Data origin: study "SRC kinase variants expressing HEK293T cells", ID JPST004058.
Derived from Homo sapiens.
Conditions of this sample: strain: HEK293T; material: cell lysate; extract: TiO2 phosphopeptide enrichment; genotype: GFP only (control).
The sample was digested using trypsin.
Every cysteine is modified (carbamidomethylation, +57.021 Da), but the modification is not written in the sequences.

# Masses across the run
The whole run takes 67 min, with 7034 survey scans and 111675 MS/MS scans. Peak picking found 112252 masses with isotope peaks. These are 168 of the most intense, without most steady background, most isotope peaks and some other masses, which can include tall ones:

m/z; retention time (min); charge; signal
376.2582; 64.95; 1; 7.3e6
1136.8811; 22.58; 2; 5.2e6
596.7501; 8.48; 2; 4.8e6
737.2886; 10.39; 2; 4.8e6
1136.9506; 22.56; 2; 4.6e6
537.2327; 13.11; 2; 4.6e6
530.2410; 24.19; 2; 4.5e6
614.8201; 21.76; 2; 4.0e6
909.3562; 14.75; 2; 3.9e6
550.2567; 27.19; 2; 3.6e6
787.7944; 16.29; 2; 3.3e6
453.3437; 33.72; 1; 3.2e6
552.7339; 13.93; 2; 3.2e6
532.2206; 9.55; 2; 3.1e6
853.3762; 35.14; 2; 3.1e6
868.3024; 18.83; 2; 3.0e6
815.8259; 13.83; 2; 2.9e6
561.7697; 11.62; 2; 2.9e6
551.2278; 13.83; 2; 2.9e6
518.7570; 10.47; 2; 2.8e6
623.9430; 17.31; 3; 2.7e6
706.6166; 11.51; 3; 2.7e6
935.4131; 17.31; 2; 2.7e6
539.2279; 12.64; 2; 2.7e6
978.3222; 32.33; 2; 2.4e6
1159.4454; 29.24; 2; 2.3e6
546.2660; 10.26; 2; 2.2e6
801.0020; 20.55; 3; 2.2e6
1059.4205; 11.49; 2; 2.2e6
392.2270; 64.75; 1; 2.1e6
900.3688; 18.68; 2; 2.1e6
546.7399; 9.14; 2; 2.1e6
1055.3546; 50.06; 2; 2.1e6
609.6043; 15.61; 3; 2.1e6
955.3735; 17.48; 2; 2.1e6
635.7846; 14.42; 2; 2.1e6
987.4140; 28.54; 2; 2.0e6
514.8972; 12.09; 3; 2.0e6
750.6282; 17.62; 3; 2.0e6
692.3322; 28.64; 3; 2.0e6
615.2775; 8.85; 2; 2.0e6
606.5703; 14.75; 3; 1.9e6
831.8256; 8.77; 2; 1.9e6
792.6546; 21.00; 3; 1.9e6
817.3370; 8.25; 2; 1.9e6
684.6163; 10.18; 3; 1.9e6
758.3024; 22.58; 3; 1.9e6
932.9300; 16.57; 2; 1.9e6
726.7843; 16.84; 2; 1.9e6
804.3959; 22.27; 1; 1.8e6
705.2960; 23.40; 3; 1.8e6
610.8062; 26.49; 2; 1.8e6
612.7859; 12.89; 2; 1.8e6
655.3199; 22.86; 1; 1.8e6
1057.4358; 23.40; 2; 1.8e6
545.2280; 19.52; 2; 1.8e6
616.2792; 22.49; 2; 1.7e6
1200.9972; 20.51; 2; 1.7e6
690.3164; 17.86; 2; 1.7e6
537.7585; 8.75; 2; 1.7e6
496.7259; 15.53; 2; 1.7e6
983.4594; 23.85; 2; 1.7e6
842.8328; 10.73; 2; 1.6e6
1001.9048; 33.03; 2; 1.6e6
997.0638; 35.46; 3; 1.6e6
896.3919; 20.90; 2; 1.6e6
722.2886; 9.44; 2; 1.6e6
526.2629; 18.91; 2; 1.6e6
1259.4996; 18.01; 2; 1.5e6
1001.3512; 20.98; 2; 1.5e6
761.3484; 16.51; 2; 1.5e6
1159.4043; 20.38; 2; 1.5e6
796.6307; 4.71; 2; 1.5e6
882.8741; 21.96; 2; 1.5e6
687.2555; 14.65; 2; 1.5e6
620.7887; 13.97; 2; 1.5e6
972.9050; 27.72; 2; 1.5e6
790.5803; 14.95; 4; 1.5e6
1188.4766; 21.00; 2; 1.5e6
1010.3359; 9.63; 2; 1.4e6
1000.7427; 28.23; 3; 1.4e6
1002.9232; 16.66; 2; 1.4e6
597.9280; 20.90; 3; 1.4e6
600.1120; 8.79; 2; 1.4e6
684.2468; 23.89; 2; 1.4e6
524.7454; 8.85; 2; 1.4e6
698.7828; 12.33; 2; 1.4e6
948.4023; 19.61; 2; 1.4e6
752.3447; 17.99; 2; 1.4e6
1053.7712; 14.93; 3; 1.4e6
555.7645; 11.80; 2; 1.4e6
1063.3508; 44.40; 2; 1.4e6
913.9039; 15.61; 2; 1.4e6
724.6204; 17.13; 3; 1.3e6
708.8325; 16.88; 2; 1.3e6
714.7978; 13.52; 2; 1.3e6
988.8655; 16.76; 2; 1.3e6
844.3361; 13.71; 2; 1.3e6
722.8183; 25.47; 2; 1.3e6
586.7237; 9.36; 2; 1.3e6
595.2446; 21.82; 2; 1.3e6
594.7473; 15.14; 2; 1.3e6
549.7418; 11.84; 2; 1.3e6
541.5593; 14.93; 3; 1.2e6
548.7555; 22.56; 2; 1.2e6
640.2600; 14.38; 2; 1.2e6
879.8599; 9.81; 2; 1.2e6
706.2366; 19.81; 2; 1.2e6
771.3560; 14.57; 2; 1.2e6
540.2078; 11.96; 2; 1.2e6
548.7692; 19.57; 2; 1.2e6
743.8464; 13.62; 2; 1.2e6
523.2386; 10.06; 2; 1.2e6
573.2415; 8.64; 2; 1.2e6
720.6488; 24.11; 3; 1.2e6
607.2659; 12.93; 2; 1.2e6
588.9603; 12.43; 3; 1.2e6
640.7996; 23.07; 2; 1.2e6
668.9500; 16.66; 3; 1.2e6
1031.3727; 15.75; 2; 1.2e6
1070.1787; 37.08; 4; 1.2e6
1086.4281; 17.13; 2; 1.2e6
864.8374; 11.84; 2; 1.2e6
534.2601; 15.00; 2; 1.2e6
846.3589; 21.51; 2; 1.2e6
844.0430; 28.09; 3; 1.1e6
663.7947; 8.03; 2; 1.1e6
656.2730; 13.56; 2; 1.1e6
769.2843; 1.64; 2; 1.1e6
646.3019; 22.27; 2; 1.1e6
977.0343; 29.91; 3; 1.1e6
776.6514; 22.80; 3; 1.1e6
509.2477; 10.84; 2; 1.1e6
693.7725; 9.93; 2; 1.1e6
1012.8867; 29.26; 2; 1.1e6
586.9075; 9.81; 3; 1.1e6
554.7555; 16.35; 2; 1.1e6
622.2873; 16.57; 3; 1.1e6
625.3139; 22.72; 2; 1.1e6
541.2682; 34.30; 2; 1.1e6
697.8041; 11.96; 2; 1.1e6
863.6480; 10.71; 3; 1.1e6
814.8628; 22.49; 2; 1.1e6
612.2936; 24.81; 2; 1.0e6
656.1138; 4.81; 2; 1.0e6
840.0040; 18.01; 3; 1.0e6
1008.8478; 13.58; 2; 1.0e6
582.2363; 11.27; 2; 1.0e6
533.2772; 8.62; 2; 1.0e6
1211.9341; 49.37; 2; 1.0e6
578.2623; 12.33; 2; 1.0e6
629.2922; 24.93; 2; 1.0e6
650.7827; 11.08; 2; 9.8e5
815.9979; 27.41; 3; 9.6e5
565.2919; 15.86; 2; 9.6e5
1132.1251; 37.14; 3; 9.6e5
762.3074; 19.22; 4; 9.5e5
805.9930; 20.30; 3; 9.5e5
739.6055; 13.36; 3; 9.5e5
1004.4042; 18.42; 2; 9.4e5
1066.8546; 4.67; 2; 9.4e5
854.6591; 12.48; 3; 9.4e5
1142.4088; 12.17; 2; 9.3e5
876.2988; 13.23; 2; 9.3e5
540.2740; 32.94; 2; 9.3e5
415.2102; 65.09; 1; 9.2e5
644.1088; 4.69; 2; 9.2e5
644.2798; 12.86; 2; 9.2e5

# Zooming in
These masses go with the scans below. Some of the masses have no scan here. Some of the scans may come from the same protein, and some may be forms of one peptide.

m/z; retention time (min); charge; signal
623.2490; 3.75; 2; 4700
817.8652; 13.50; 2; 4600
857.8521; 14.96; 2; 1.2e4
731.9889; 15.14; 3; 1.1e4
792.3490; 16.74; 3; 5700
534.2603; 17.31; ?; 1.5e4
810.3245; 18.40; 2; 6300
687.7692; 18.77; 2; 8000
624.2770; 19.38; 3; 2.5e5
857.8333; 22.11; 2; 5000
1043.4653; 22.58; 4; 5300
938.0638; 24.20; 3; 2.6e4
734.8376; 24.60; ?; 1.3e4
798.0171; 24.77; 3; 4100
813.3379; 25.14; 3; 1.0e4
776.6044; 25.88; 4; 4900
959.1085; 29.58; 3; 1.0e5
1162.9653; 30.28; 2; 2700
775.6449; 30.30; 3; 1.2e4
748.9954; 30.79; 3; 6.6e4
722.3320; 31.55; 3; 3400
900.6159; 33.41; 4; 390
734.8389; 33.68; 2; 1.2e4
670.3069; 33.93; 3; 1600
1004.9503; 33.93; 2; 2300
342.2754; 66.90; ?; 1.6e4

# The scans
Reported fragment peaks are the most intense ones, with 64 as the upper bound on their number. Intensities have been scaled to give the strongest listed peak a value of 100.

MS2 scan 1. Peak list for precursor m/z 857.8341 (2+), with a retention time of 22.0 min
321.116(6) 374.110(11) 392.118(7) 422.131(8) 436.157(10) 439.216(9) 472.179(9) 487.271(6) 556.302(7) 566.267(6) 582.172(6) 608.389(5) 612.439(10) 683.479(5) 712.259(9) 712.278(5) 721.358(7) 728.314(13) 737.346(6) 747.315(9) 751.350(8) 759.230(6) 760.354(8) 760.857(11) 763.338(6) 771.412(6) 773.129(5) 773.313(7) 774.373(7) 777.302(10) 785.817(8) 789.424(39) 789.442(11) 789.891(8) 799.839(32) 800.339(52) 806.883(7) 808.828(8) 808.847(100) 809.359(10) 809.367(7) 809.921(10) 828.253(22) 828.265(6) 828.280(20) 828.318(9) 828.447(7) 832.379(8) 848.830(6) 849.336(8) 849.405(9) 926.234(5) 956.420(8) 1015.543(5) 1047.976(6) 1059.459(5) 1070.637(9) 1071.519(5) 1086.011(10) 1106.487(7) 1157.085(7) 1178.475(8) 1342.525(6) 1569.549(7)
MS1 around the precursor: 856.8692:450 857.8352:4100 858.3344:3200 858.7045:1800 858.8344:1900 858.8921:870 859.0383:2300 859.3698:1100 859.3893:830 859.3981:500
Possible sequences:
* SGSCSS[Phospho]LS[Phospho]PPRYEK - 0.30
* SGSCS[Phospho]SLS[Phospho]PPRYEK - 0.25
* S[Phospho]GSCSSLS[Phospho]PPRYEK - 0.15
* SGS[Phospho]CSSLS[Phospho]PPRYEK - 0.15
Source protein: Msx2-interacting protein (SPEN, Q96T58)
Peak assignments (top candidate): precursor-H3PO4++ at 808.85, y6 at 789.42, b4-H2O at 374.11, y3 at 439.22, y7 at 956.42, b11-H3PO4 at 1178.48, precursor-H2O++ isotope at 849.34, b4 at 392.12, precursor-H2O++ at 848.83, b8-H3PO4 at 828.27, y6-H2O at 771.41, b7 at 759.23, b8 at 926.23

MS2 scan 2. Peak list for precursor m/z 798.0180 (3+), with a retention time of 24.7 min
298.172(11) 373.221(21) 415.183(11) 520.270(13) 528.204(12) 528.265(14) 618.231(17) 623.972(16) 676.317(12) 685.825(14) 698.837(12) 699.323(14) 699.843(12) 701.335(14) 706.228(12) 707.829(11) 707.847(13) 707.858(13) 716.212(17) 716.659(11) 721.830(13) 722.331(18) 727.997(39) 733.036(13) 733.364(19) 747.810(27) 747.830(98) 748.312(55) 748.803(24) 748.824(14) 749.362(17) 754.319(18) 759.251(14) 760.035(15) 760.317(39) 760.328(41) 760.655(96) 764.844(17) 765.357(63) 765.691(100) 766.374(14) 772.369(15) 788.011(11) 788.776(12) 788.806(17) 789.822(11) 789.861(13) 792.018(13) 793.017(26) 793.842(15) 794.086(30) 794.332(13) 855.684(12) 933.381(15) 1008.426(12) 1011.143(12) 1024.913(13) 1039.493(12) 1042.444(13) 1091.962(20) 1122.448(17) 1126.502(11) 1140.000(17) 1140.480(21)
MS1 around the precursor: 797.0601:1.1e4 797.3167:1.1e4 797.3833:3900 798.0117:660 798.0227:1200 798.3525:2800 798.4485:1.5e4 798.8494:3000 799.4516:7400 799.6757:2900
Possible sequences:
* IPSTENSSQEIS[Phospho]VEERT[Phospho]PTK - 0.25
* IPSTENS[Phospho]SQEISVEERT[Phospho]PTK - 0.15
* IPSTENSS[Phospho]QEISVEERT[Phospho]PTK - 0.15
* IPSTENSSQEIS[Phospho]VEERTPT[Phospho]K - 0.05
* other - 0.40
Source protein: Msx2-interacting protein (SPEN, Q96T58), if the peptide is right
Peak assignments (top candidate): precursor-H3PO4+++ isotope at 765.69, y19+++ isotope at 760.66, precursor-H3PO4+++ at 765.36, y19+++ at 760.32, y19++ at 1140.00, b5 at 528.27, y6-NH3 at 794.33, y18-H3PO4++ at 1042.44, precursor-H2O+++ at 792.02, y8 at 1039.49, b3 at 298.17

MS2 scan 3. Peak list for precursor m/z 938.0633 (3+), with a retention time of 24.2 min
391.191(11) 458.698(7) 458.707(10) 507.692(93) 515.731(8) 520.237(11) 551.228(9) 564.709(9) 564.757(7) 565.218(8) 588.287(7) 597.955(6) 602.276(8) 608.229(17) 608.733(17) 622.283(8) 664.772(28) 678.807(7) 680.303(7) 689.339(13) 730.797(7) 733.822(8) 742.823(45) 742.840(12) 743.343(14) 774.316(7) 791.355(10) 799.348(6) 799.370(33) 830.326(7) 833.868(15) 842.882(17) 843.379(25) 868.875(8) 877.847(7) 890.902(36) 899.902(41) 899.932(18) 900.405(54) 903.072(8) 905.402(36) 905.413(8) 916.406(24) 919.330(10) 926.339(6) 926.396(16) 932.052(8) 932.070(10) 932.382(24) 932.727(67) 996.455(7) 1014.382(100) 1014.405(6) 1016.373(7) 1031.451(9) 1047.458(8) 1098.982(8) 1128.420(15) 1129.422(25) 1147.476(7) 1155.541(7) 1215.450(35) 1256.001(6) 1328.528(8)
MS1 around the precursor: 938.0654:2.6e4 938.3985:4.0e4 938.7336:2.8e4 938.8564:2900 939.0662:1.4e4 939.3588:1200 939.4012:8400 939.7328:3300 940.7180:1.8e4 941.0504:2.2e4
Possible sequences:
* RGPNYTSGYGTNSELSNPSET[Phospho]ESER - 0.50
* RGPNYTSGYGTNSELSNPS[Phospho]ETESER - 0.35
Source protein: RNA-binding protein FXR1 (FXR1, P51114)
Peak assignments (top candidate): y8 at 1014.38, y8++ at 507.69, b17++ isotope at 900.41, b14++ at 742.82, b17++ at 899.90, precursor-H3PO4+++ at 905.40, b17-H2O++ at 890.90, y10 at 1215.45, b15++ at 799.37, y11++ at 664.77, b16++ isotope at 843.38, y8-H3PO4 at 916.41, precursor-NH3+++ at 932.38, b16++ at 842.88, y10++ isotope at 608.73, y10++ at 608.23, b16-H2O++ at 833.87, y9 at 1128.42, b6 at 689.34, y3 at 391.19, y4 at 520.24, y8-H3PO4++ at 458.71, y9++ at 564.71, y11 at 1328.53, precursor-H2O+++ at 932.05, y9-H3PO4++ at 515.73, b20-H2O++ at 1047.46, b14-H2O++ at 733.82, b5 at 588.29, b9 at 996.46, y12-H3PO4++ at 680.30

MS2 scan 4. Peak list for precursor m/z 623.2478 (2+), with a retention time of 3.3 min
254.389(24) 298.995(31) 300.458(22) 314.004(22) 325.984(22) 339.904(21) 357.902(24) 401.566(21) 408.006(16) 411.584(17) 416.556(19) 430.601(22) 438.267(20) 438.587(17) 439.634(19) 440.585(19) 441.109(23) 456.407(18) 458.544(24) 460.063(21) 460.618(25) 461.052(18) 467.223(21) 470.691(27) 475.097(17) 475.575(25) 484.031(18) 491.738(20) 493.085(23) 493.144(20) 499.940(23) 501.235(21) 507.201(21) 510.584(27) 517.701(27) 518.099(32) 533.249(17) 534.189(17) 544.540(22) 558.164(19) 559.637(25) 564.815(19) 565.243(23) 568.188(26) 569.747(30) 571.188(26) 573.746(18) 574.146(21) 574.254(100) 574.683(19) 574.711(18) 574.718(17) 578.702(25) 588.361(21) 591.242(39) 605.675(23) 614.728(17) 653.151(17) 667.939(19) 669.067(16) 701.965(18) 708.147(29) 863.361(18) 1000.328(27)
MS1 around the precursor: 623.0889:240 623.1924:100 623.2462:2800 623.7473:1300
Possible sequences:
* KSS[Phospho]PEM[Oxidation]EDAR - 0.40
* KS[Phospho]SPEM[Oxidation]EDAR - 0.20
* other - 0.40
Source protein: Msx2-interacting protein (SPEN, Q96T58), if the peptide is right
Peak assignments (top candidate): precursor-H3PO4++ at 574.25, precursor-CH4SO++ at 591.24, b8 at 1000.33, y7 at 863.36, precursor-NH3++ at 614.73

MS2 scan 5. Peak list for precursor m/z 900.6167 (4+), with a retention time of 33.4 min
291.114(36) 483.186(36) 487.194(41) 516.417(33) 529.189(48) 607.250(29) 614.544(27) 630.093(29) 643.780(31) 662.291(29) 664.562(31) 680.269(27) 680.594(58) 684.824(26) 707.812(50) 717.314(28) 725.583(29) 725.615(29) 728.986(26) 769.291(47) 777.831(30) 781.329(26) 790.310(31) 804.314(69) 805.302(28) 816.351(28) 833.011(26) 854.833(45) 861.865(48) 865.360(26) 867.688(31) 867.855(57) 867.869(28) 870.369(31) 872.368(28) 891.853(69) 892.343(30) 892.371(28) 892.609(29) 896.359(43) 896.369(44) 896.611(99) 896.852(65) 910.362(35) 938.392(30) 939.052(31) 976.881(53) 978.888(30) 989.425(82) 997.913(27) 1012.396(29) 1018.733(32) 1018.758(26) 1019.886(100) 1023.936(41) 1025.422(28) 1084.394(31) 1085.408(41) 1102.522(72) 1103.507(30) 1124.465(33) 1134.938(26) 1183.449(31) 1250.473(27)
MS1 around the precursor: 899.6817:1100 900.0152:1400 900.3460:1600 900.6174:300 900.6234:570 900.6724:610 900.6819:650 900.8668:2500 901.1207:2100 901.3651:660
Possible sequences:
* DPDSNPYSLLDNTESDQTADTDASESHHS[Phospho]TNR - 0.25
* DPDSNPYSLLDNTESDQTADTDASES[Phospho]HHSTNR - 0.25
* DPDSNPYSLLDNTESDQTADTDAS[Phospho]ESHHSTNR - 0.15
* DPDSNPYSLLDNTESDQTADT[Phospho]DASESHHSTNR - 0.15
* other - 0.20
Source protein: RNA-binding protein FXR1 (FXR1, P51114), if the peptide is right
Peak assignments (top candidate): y18++ at 1019.89, precursor-NH3++++ isotope at 896.61, b9 at 989.43, b10 at 1102.52, y14++ at 804.31, b5 at 529.19, y15++ at 854.83, precursor-NH3++++ at 896.36, y16-NH3++ at 910.36, y19++ at 1084.39, y21-NH3++ at 1183.45, y12-H3PO4++ at 662.29, y18+++ at 680.27, y20++ at 1134.94

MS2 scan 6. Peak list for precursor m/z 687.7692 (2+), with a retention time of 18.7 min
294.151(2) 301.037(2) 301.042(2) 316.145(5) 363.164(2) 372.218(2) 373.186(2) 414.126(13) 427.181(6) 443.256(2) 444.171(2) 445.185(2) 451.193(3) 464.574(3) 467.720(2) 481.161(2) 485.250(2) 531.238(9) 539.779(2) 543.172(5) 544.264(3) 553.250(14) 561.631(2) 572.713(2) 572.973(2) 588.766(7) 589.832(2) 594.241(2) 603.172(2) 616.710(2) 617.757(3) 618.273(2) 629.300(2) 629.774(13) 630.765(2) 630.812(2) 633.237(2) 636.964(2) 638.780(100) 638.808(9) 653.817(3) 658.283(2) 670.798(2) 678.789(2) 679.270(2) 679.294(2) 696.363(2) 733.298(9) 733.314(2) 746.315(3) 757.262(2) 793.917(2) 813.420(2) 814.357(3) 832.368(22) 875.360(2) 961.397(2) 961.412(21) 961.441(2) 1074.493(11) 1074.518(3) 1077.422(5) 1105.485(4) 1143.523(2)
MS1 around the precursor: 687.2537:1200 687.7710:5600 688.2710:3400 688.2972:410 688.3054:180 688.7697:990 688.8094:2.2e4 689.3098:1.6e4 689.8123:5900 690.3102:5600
Possible sequences:
* AKSEDSDVELS[Phospho]D - 0.99
Source protein: Zinc finger MYM-type protein 4 (ZMYM4, Q5VZL5)
Peak assignments: precursor-H3PO4++ at 638.78, b8 at 832.37, b9 at 961.41, y3 at 414.13, b10 at 1074.49, b5 at 531.24, b7 at 733.30, y4 at 543.17, y3-H3PO4 at 316.15, y10-H3PO4 at 1077.42, y7-H3PO4 at 746.32, b8-H2O at 814.36, y5-H3PO4 at 544.26, y6 at 757.26, b6 at 618.27, y2 at 301.04, b11-H3PO4 at 1143.52

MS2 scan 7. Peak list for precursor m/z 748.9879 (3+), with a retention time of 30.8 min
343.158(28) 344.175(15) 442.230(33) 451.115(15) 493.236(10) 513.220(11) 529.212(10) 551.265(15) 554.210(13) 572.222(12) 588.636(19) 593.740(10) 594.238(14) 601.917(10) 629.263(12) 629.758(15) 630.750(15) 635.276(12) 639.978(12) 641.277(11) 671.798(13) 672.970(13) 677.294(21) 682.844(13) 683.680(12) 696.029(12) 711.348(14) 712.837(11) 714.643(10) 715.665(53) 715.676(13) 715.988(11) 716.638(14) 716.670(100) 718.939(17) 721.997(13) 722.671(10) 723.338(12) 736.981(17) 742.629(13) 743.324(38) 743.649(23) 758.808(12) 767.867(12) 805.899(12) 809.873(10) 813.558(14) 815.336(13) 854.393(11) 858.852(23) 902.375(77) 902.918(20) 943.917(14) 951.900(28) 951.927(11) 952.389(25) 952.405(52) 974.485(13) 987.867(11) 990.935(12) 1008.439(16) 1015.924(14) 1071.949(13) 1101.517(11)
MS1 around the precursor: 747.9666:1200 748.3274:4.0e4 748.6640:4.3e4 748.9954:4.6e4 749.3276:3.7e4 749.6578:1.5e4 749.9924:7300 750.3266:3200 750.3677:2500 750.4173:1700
Possible sequences:
* DNLVSSIHT[Phospho]DDS[Phospho]LEVERR - 0.85
* other - 0.15
Source protein: Zinc finger MYM-type protein 4 (ZMYM4, Q5VZL5)
Peak assignments: y14++ at 902.38, y15++ isotope at 952.41, precursor-NH3+++ at 743.32, b4 at 442.23, y15++ at 951.90, b3 at 343.16, y13++ at 858.85, y15-H3PO4++ at 902.92, y16++ at 1008.44, b11-NH3++ at 630.75, y12++ at 815.34, y11++ at 758.81, y10-H3PO4++ at 641.28, y13-H3PO4++ at 809.87

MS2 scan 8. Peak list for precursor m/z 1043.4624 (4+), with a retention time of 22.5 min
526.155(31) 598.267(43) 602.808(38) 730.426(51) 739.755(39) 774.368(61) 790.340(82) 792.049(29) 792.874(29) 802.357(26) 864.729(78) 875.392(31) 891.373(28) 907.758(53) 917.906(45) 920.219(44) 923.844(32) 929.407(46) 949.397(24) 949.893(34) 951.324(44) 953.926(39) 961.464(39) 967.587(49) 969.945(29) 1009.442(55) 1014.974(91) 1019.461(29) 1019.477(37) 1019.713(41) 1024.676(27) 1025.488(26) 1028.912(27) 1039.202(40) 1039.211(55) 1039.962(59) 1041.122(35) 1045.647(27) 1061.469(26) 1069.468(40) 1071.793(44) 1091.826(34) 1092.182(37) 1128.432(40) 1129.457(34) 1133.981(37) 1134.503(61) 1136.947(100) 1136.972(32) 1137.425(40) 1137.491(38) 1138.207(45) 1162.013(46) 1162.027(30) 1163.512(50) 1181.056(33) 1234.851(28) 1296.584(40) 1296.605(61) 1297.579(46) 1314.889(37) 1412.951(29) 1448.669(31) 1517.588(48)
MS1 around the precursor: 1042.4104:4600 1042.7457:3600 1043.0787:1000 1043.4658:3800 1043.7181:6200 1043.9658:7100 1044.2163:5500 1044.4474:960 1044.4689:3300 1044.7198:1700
Possible sequences: not identified

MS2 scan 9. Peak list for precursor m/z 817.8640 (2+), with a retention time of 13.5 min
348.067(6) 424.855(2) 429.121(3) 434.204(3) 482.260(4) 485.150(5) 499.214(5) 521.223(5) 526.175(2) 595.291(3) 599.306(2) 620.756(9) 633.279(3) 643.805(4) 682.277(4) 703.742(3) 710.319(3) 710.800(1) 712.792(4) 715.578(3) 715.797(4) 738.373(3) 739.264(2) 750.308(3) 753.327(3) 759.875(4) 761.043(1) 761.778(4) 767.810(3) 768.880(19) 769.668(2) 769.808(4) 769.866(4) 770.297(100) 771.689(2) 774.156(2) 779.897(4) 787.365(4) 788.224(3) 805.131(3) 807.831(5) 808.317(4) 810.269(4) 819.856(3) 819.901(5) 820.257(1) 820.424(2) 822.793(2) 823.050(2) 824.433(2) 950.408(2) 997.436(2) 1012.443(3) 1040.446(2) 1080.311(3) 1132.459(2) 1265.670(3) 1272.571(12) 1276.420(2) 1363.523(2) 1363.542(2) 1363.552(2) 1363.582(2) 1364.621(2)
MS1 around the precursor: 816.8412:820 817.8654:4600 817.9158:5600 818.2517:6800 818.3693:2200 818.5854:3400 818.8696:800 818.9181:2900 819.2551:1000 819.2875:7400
Possible sequences:
* SRS[Phospho]PNRFDAHDPR - 0.55
* S[Phospho]RSPNRFDAHDPR - 0.35
Source protein: Msx2-interacting protein (SPEN, Q96T58)
Peak assignments (top candidate): precursor-H3PO4++ at 768.88, b11++ at 682.28, y5 at 595.29, y6 at 710.32, b11 at 1363.55

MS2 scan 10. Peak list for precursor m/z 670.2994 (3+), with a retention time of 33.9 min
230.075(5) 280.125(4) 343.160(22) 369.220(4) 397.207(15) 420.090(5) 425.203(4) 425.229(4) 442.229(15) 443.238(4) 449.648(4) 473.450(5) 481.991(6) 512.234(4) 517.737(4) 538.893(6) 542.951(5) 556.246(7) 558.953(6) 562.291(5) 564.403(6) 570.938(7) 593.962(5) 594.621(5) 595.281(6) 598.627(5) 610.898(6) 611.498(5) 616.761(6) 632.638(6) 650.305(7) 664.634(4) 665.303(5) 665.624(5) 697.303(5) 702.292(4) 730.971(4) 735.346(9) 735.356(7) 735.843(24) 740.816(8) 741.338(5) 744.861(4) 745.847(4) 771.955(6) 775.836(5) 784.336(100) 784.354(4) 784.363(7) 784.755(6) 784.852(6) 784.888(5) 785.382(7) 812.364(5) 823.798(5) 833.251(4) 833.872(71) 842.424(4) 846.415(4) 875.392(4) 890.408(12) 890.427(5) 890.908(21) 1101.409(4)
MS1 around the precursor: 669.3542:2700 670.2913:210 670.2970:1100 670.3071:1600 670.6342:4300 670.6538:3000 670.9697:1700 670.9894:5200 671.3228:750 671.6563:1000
Relative to scan 7, the neutral mass is about 236.07 Da lighter. Shared peaks include scan 7's b3 and b4. Shifted by that mass, divided by the ion's charge: scan 7's y12++ to 697.30 (y11++ here), y13++ to 740.82 (y12++ here), y14++ to 784.34 (y13++ here), y15++ to 833.87 (y14++ here), y16++ to 890.41 (y15++ here).
Possible sequences:
* DNLVSSIHTDDS[Phospho]LEVER - 0.85
* DNLVSSIHT[Phospho]DDSLEVER - 0.05
Source protein: Zinc finger MYM-type protein 4 (ZMYM4, Q5VZL5)
Peak assignments (top candidate): y13++ at 784.34, y14++ at 833.87, b3 at 343.16, y15++ isotope at 890.91, b4 at 442.23, y15++ at 890.41, y13-H3PO4++ at 735.35, y12++ at 740.82, y14-H3PO4++ isotope at 785.38, y14+++ at 556.25, b2 at 230.08, y6 at 812.36, y11++ at 697.30, y14-H3PO4++ at 784.89, b4-NH3 at 425.20, b5-NH3 at 512.23, precursor-NH3+++ at 664.63

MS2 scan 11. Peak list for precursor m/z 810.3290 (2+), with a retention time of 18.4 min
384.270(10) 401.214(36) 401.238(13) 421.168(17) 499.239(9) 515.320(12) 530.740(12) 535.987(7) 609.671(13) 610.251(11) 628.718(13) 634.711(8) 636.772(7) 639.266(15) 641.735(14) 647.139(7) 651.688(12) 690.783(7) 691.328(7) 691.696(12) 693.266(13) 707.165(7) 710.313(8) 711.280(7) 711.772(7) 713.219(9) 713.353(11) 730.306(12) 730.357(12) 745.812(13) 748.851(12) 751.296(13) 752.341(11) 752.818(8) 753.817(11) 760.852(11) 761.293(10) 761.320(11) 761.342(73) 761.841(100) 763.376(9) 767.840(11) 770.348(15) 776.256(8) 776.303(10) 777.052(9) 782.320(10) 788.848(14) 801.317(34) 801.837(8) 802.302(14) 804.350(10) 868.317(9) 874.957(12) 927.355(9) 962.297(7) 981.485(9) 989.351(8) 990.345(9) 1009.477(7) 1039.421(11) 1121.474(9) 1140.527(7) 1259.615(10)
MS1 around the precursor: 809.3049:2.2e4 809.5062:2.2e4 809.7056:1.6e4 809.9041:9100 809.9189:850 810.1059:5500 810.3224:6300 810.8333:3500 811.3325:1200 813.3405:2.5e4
Possible sequences:
* NYCSLRDET[Phospho]PER - 0.45
* NYCS[Phospho]LRDETPER - 0.10
* other - 0.45
Source protein: Msx2-interacting protein (SPEN, Q96T58), if the peptide is right
Peak assignments (top candidate): precursor-H3PO4++ isotope at 761.84, precursor-H3PO4++ at 761.34, y3 at 401.21, precursor-H2O++ at 801.32, y5-H2O at 693.27, b9-H3PO4 at 1121.47, y5 at 711.28

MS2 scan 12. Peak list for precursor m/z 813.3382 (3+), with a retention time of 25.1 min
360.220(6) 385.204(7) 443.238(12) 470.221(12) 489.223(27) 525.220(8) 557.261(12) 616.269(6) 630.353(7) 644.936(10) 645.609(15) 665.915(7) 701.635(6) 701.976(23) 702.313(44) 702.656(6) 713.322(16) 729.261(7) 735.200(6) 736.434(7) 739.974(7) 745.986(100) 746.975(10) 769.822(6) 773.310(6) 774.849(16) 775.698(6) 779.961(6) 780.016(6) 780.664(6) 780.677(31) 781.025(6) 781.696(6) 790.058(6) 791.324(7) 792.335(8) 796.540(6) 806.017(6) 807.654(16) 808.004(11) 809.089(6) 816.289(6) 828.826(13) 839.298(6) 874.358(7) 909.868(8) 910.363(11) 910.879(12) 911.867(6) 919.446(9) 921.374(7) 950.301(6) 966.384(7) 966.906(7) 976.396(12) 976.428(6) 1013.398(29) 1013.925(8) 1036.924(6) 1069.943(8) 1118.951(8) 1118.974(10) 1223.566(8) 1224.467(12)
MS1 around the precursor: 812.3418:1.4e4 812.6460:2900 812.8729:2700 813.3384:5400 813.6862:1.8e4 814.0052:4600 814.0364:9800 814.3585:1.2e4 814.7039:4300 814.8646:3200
Possible sequences:
* SDPLGSTQDHALS[Phospho]QESSEPGCR - 0.80
* other - 0.20
Source protein: Zinc finger MYM-type protein 4 (ZMYM4, Q5VZL5), if the peptide is right
Peak assignments: y20+++ at 745.99, precursor-H3PO4+++ at 780.68, y18++ at 1013.40, y4 at 489.22, precursor-NH3+++ at 807.65, b15-H3PO4++ at 774.85, b17++ at 910.88, b5 at 470.22, b6 at 557.26, y17-NH3++ at 976.40, y7 at 792.34, y19++ at 1069.94, y9++ at 525.22, y8 at 921.37, b18-H2O++ at 966.38, y11-H3PO4++ at 616.27

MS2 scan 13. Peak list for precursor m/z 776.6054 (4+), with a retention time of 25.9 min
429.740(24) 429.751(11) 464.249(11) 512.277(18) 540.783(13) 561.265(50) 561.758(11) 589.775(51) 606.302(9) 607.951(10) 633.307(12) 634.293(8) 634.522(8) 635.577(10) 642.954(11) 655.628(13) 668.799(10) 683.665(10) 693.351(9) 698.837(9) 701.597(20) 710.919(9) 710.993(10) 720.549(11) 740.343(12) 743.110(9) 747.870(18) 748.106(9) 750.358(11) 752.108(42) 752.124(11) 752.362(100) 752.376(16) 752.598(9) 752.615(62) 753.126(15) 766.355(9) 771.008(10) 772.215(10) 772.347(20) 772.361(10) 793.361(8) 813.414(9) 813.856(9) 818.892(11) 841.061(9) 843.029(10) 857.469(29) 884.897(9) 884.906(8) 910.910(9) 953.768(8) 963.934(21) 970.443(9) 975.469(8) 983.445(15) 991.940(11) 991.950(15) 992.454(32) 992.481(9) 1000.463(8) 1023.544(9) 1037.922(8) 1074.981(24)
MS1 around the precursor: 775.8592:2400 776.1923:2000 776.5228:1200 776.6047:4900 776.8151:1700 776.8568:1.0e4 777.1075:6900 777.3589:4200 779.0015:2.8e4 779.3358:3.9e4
Possible sequences:
* SDPVDPDKEPEKEDVSASGPS[Phospho]PEATQLAK - 0.60
* other - 0.40
Source protein: Msx2-interacting protein (SPEN, Q96T58), if the peptide is right
Peak assignments: precursor-H3PO4++++ isotope at 752.36, precursor-H3PO4++++ 2nd isotope at 752.62, y11++ at 589.78, y10++ at 561.27, precursor-H3PO4++++ at 752.11, y8 at 857.47, b21-H3PO4++ at 1074.98, precursor-NH3++++ at 772.35, y10-H3PO4++ at 512.28, b9 at 983.45, y11-H3PO4++ at 540.78, b19++ at 991.94, y13++ at 668.80, y10-H3PO4 at 1023.54, b17-H2O++ at 910.91, y22+++ at 793.36

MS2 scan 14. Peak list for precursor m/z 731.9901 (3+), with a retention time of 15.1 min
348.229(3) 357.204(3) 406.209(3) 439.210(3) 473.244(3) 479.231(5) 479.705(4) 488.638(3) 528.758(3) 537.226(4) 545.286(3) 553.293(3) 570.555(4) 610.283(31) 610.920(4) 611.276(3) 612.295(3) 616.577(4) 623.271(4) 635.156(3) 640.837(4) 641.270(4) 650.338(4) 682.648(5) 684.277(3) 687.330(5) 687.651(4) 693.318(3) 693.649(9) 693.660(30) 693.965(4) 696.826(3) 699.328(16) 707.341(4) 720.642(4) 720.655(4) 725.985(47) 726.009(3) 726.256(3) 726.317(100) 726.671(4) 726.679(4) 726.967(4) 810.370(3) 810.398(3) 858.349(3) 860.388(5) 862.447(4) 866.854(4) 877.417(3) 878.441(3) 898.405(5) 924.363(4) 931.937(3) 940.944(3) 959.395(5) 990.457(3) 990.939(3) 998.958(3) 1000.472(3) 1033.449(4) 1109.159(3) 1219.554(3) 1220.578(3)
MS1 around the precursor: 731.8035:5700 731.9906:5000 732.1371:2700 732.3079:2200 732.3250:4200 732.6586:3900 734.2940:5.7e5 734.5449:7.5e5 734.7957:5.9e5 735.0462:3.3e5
Possible sequences:
* QSEKPHST[Phospho]PPQSCTSDLSK - 0.60
* QSEKPHS[Phospho]TPPQSCTSDLSK - 0.40
Source protein: Msx2-interacting protein (SPEN, Q96T58)
Peak assignments (top candidate): precursor-NH3+++ at 726.32, precursor-H2O+++ at 725.99, y11++ at 610.28, precursor-H3PO4+++ at 699.33, b16++ at 924.36, y18++ at 1033.45, b15++ at 866.85, b6 at 707.34, y6 at 650.34, b15-NH3++ at 858.35, y17-H3PO4++ at 940.94, y7 at 810.37, b8-H3PO4++ at 439.21, b17-H3PO4++ at 931.94, b12-NH3++ at 684.28, b8-H3PO4 at 877.42, y11 at 1219.55, b4 at 473.24

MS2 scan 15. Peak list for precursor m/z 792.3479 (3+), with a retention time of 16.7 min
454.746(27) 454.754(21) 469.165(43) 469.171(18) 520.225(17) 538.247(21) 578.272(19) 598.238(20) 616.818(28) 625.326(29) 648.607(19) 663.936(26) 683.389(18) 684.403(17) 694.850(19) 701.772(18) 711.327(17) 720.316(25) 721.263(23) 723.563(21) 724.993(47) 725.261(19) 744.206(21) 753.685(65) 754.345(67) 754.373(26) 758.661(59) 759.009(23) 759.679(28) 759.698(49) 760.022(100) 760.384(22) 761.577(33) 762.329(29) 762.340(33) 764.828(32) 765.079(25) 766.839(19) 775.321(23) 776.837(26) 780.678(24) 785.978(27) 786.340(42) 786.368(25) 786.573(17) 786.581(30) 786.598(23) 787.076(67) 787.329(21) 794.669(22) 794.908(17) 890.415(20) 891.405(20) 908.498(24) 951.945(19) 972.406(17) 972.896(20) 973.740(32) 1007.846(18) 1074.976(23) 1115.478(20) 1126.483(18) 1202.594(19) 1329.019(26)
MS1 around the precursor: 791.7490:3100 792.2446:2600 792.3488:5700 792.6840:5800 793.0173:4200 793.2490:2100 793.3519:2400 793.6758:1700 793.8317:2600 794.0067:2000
Possible sequences:
* DSHEQLNNTSSSS[Phospho]PQHLSAQK - 0.65
* DSHEQLNNTSSS[Phospho]SPQHLSAQK - 0.10
* DSHEQLNNTSS[Phospho]SSPQHLSAQK - 0.05
* other - 0.20
Source protein: Potassium voltage-gated channel subfamily B member 2 (KCNB2, Q92953)
Peak assignments (top candidate): y19+++ at 724.99, b4 at 469.17, precursor-H2O+++ at 786.34, precursor-H3PO4+++ at 759.68, y8 at 908.50, y9++ at 538.25, y8++ at 454.75, b13-H2O++ at 725.26, y6 at 683.39, b10 at 1126.48, b9++ at 520.23

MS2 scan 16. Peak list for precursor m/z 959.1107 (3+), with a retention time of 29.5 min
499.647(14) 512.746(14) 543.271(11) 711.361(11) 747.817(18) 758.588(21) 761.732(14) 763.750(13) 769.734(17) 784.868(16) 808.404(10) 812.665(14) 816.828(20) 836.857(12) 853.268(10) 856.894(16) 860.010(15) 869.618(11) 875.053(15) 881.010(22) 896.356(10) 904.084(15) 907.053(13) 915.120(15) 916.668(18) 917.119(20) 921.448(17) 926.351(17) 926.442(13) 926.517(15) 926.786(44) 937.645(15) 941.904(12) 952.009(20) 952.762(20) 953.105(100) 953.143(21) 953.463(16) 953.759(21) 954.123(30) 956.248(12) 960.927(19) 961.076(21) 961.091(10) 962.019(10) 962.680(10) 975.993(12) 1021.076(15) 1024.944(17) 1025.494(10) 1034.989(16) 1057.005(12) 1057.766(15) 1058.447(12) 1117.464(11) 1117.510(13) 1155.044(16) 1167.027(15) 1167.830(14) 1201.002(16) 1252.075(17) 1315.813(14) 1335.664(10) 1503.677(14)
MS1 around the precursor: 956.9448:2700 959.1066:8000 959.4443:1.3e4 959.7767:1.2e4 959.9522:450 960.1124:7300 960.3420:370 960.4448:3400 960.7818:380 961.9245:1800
Possible sequences:
* ESGVVAVS[Phospho]PEKSES[Phospho]PQKEDGLSSQLK - 0.30
* ESGVVAVS[Phospho]PEKSESPQKEDGLSS[Phospho]QLK - 0.10
* ESGVVAVS[Phospho]PEKSESPQKEDGLS[Phospho]SQLK - 0.10
* ESGVVAVSPEKSES[Phospho]PQKEDGLSS[Phospho]QLK - 0.10
* other - 0.40
Source protein: Msx2-interacting protein (SPEN, Q96T58), if the peptide is right
Peak assignments (top candidate): precursor-H2O+++ at 953.11, y22++ at 1252.08, b22++ at 1201.00, y15++ at 856.89, y20++ at 1167.03, precursor-H3PO4+++ at 926.44, b17-NH3++ at 941.90, b8-H3PO4 at 711.36, y19++ at 1117.46, b6 at 543.27, b9-H3PO4 at 808.40

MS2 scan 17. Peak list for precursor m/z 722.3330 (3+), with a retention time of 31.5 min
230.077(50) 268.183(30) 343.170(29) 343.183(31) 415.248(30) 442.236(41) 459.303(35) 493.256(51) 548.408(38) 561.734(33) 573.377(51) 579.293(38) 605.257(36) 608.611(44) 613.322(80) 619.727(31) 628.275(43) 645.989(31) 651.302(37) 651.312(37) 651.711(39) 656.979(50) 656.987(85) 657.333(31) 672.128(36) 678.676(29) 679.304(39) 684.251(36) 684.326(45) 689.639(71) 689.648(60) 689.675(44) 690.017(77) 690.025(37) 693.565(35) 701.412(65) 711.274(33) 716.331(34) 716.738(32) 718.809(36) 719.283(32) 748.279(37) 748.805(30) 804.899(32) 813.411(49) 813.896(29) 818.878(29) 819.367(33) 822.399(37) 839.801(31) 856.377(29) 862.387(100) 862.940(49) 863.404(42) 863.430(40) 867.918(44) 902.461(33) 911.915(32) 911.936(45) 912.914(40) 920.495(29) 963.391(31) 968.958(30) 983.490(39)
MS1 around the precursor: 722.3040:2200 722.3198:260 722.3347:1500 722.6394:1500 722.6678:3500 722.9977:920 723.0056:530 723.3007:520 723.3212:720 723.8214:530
Relative to scan 7, the neutral mass is about 79.96 Da lighter. The peaks in common include scan 7's b4. Shifted by that mass, divided by the ion's charge: scan 7's y11++ to 718.81, y13++ to 818.88, y14++ to 862.39, y15++ to 911.92.
Possible sequences:
* DNLVSSIHTDDS[Phospho]LEVERR - 0.85
* other - 0.15
Source protein: Zinc finger MYM-type protein 4 (ZMYM4, Q5VZL5)
Peak assignments: y14++ at 862.39, y8-H3PO4++ at 493.26, b2 at 230.08, y14-H3PO4++ at 813.41, y15-H3PO4++ at 862.94, precursor-H3PO4+++ at 689.68, b4 at 442.24, y11++ at 718.81, precursor-H2O+++ at 716.33, y15++ at 911.92, y13++ at 818.88

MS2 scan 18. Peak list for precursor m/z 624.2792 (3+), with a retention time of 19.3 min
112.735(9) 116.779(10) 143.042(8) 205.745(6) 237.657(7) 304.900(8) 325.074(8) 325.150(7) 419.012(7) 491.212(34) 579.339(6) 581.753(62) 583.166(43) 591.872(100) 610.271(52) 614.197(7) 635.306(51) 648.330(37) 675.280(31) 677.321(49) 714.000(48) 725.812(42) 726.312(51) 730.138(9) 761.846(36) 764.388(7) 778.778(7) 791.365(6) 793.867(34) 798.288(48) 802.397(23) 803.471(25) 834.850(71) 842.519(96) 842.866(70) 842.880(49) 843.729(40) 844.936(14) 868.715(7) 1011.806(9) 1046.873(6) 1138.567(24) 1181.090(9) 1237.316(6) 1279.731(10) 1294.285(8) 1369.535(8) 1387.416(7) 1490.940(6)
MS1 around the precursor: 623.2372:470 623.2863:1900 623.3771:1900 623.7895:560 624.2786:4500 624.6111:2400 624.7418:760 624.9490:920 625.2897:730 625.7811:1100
Possible sequences:
* SVYAT[Phospho]MGDHENRSPVK - 0.75
* SVY[Phospho]ATMGDHENRSPVK - 0.05
* SVYATMGDHENRS[Phospho]PVK - 0.05
Source protein: Msx2-interacting protein (SPEN, Q96T58)
Peak assignments (top candidate): y14++ at 842.87, y11++ at 635.31, y12++ isotope at 726.31, y12++ at 725.81, y14-H3PO4++ at 793.87, y10 at 1138.57

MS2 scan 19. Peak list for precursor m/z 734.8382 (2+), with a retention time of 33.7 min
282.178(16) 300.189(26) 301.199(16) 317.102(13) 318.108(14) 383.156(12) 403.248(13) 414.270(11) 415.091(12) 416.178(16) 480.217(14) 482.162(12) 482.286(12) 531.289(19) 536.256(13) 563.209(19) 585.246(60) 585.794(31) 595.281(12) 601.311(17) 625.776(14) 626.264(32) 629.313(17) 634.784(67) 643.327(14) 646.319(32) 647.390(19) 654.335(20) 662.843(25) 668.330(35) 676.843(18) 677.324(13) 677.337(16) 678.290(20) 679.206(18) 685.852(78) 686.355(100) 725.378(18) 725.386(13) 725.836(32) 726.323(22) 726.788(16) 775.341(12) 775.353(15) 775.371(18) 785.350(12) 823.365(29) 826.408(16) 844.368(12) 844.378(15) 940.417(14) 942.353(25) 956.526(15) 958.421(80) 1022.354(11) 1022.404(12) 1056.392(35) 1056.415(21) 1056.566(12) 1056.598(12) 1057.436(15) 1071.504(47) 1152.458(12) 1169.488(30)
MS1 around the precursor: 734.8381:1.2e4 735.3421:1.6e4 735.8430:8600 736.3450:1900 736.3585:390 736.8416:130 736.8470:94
Possible sequences:
* LSVLNS[Phospho]EDELNR - 0.99
Source protein: Msx2-interacting protein (SPEN, Q96T58)
Peak assignments: precursor-H3PO4++ isotope at 686.36, y8-H3PO4 at 958.42, precursor-H3PO4++ at 685.85, y10++ at 634.78, y9++ at 585.25, y9-H3PO4 at 1071.50, y8 at 1056.39, precursor-H2O++ at 725.84, y10-NH3++ at 626.26, y5 at 646.32, y10-H3PO4++ at 585.79, y9 at 1169.49, b7 at 823.37, b3 at 300.19, y7 at 942.35, precursor-NH3++ at 726.32, y11++ at 678.29, y4 at 531.29, y11-H3PO4++ at 629.31, b3-H2O at 282.18, y7-H3PO4 at 844.38, y6 at 775.35, y10-H2O++ at 625.78, y9-H3PO4++ at 536.26, b7-H3PO4 at 725.39, y9-NH3 at 1152.46

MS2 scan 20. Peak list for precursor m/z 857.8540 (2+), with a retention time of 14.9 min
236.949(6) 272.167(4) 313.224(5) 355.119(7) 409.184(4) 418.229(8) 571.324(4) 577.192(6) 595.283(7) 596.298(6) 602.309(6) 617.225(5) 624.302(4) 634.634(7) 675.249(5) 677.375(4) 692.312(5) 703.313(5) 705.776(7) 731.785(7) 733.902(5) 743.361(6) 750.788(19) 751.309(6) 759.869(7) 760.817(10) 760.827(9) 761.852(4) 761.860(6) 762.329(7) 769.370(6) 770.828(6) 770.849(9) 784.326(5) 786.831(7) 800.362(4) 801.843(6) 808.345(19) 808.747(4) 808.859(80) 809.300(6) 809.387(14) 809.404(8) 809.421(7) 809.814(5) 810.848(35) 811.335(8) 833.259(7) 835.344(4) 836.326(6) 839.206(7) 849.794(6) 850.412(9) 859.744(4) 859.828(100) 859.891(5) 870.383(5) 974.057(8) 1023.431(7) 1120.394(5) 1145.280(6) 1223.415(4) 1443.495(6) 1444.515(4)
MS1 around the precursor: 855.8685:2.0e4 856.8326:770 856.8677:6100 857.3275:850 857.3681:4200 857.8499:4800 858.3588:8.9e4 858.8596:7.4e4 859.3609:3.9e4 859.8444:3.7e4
Possible sequences:
* S[Phospho]RS[Phospho]PNRFDAHDPR - 0.60
* other - 0.40
Source protein: Msx2-interacting protein (SPEN, Q96T58), if the peptide is right
Peak assignments: precursor-H3PO4++ at 808.86, y5 at 595.28, b11 at 1443.50, b8 at 1120.39, y6-H2O at 692.31, y2 at 272.17

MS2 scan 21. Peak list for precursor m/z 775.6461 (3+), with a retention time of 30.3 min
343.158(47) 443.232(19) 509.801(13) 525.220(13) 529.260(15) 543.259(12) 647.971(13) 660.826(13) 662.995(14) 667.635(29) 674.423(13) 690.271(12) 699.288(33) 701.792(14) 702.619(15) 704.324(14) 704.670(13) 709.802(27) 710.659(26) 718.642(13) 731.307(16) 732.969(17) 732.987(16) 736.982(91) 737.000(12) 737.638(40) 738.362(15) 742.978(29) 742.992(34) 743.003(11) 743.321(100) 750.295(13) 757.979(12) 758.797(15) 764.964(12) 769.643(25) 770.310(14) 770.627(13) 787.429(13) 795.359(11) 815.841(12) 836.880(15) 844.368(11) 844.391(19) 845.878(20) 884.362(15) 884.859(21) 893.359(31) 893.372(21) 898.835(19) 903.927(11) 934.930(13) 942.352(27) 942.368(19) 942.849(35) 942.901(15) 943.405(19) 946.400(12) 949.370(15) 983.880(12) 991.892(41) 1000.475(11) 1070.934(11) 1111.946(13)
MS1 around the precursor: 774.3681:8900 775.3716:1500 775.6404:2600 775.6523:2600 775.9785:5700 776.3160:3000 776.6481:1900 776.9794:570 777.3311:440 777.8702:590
Against scan 7, this peptide measures about 79.97 Da heavier. Recurring here: scan 7's b3 and y11++. Moved by the same mass, divided by the ion's charge: that scan's y13++ to 898.84, y14++ to 942.35, y15++ to 991.89.
Possible sequences:
* DNLVSS[Phospho]IHT[Phospho]DDS[Phospho]LEVERR - 0.85
* other - 0.15
Source protein: Zinc finger MYM-type protein 4 (ZMYM4, Q5VZL5)
Peak assignments: b3 at 343.16, y15++ at 991.89, y14++ isotope at 942.85, precursor-H3PO4+++ at 742.99, y16+++ at 699.29, y14-H3PO4++ at 893.36, y14++ at 942.35, y11-H3PO4++ at 709.80, precursor-H2O+++ at 769.64, b15-H3PO4++ isotope at 884.86, y15-H3PO4++ isotope at 943.41, y3-NH3 at 443.23, y13++ at 898.84, b15-H3PO4++ at 884.36, b5 at 529.26, y15-H3PO4++ at 942.90, y11++ at 758.80, y11-NH3++ at 750.30, b8 at 946.40, y10++ at 690.27

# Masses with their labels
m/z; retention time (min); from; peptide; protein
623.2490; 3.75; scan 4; KSS[Phospho]PEM[Oxidation]EDAR (only a guess); SPEN, if the peptide is right
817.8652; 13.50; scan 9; SRS[Phospho]PNRFDAHDPR (site uncertain); SPEN
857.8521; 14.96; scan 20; S[Phospho]RS[Phospho]PNRFDAHDPR (uncertain); SPEN, if the peptide is right
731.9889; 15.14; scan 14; QSEKPHST[Phospho]PPQSCTSDLSK (site uncertain); SPEN
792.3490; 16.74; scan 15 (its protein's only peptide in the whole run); DSHEQLNNTSSSS[Phospho]PQHLSAQK (site uncertain); KCNB2 (rests on one peptide)
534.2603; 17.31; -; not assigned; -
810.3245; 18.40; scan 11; NYCSLRDET[Phospho]PER (only a guess); SPEN, if the peptide is right
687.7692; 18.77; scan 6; AKSEDSDVELS[Phospho]D; ZMYM4
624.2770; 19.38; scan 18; SVYAT[Phospho]MGDHENRSPVK (site uncertain); SPEN
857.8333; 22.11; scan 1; SGSCSS[Phospho]LS[Phospho]PPRYEK (site uncertain); SPEN
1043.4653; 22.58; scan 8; not assigned; -
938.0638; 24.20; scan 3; RGPNYTSGYGTNSELSNPSET[Phospho]ESER (site uncertain); FXR1
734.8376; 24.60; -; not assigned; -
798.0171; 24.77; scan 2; IPSTENSSQEIS[Phospho]VEERT[Phospho]PTK (only a guess); SPEN, if the peptide is right
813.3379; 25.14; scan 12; SDPLGSTQDHALS[Phospho]QESSEPGCR (uncertain); ZMYM4, if the peptide is right
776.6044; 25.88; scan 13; SDPVDPDKEPEKEDVSASGPS[Phospho]PEATQLAK (uncertain); SPEN, if the peptide is right
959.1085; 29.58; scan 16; ESGVVAVS[Phospho]PEKSES[Phospho]PQKEDGLSSQLK (only a guess); SPEN, if the peptide is right
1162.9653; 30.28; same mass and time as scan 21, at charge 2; DNLVSS[Phospho]IHT[Phospho]DDS[Phospho]LEVERR; ZMYM4
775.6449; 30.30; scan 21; DNLVSS[Phospho]IHT[Phospho]DDS[Phospho]LEVERR; ZMYM4
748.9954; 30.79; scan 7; DNLVSSIHT[Phospho]DDS[Phospho]LEVERR; ZMYM4
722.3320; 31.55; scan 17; DNLVSSIHTDDS[Phospho]LEVERR; ZMYM4
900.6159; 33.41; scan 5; DPDSNPYSLLDNTESDQTADTDASESHHS[Phospho]TNR (only a guess); FXR1, if the peptide is right
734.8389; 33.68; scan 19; LSVLNS[Phospho]EDELNR; SPEN
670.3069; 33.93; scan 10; DNLVSSIHTDDS[Phospho]LEVER (site uncertain); ZMYM4
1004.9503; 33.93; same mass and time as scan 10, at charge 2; DNLVSSIHTDDS[Phospho]LEVER (site uncertain); ZMYM4
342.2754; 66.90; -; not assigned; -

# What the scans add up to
- Scans 1, 9, 14, 18 and 19: 5 peptides of Msx2-interacting protein (SPEN, Q96T58). These scans cover residues 188-200, 763-776, 1328-1339, 1906-1921 and 2386-2404 of its 3664 residues. Scans 2, 4, 11, 13, 16 and 20 may belong here too.
- Scans 6, 7, 10, 17 and 21: 3 peptides of Zinc finger MYM-type protein 4 (ZMYM4, Q5VZL5). These scans cover residues 99-116 and 1537-1548 of its 1548 residues. Scan 12 may belong here too.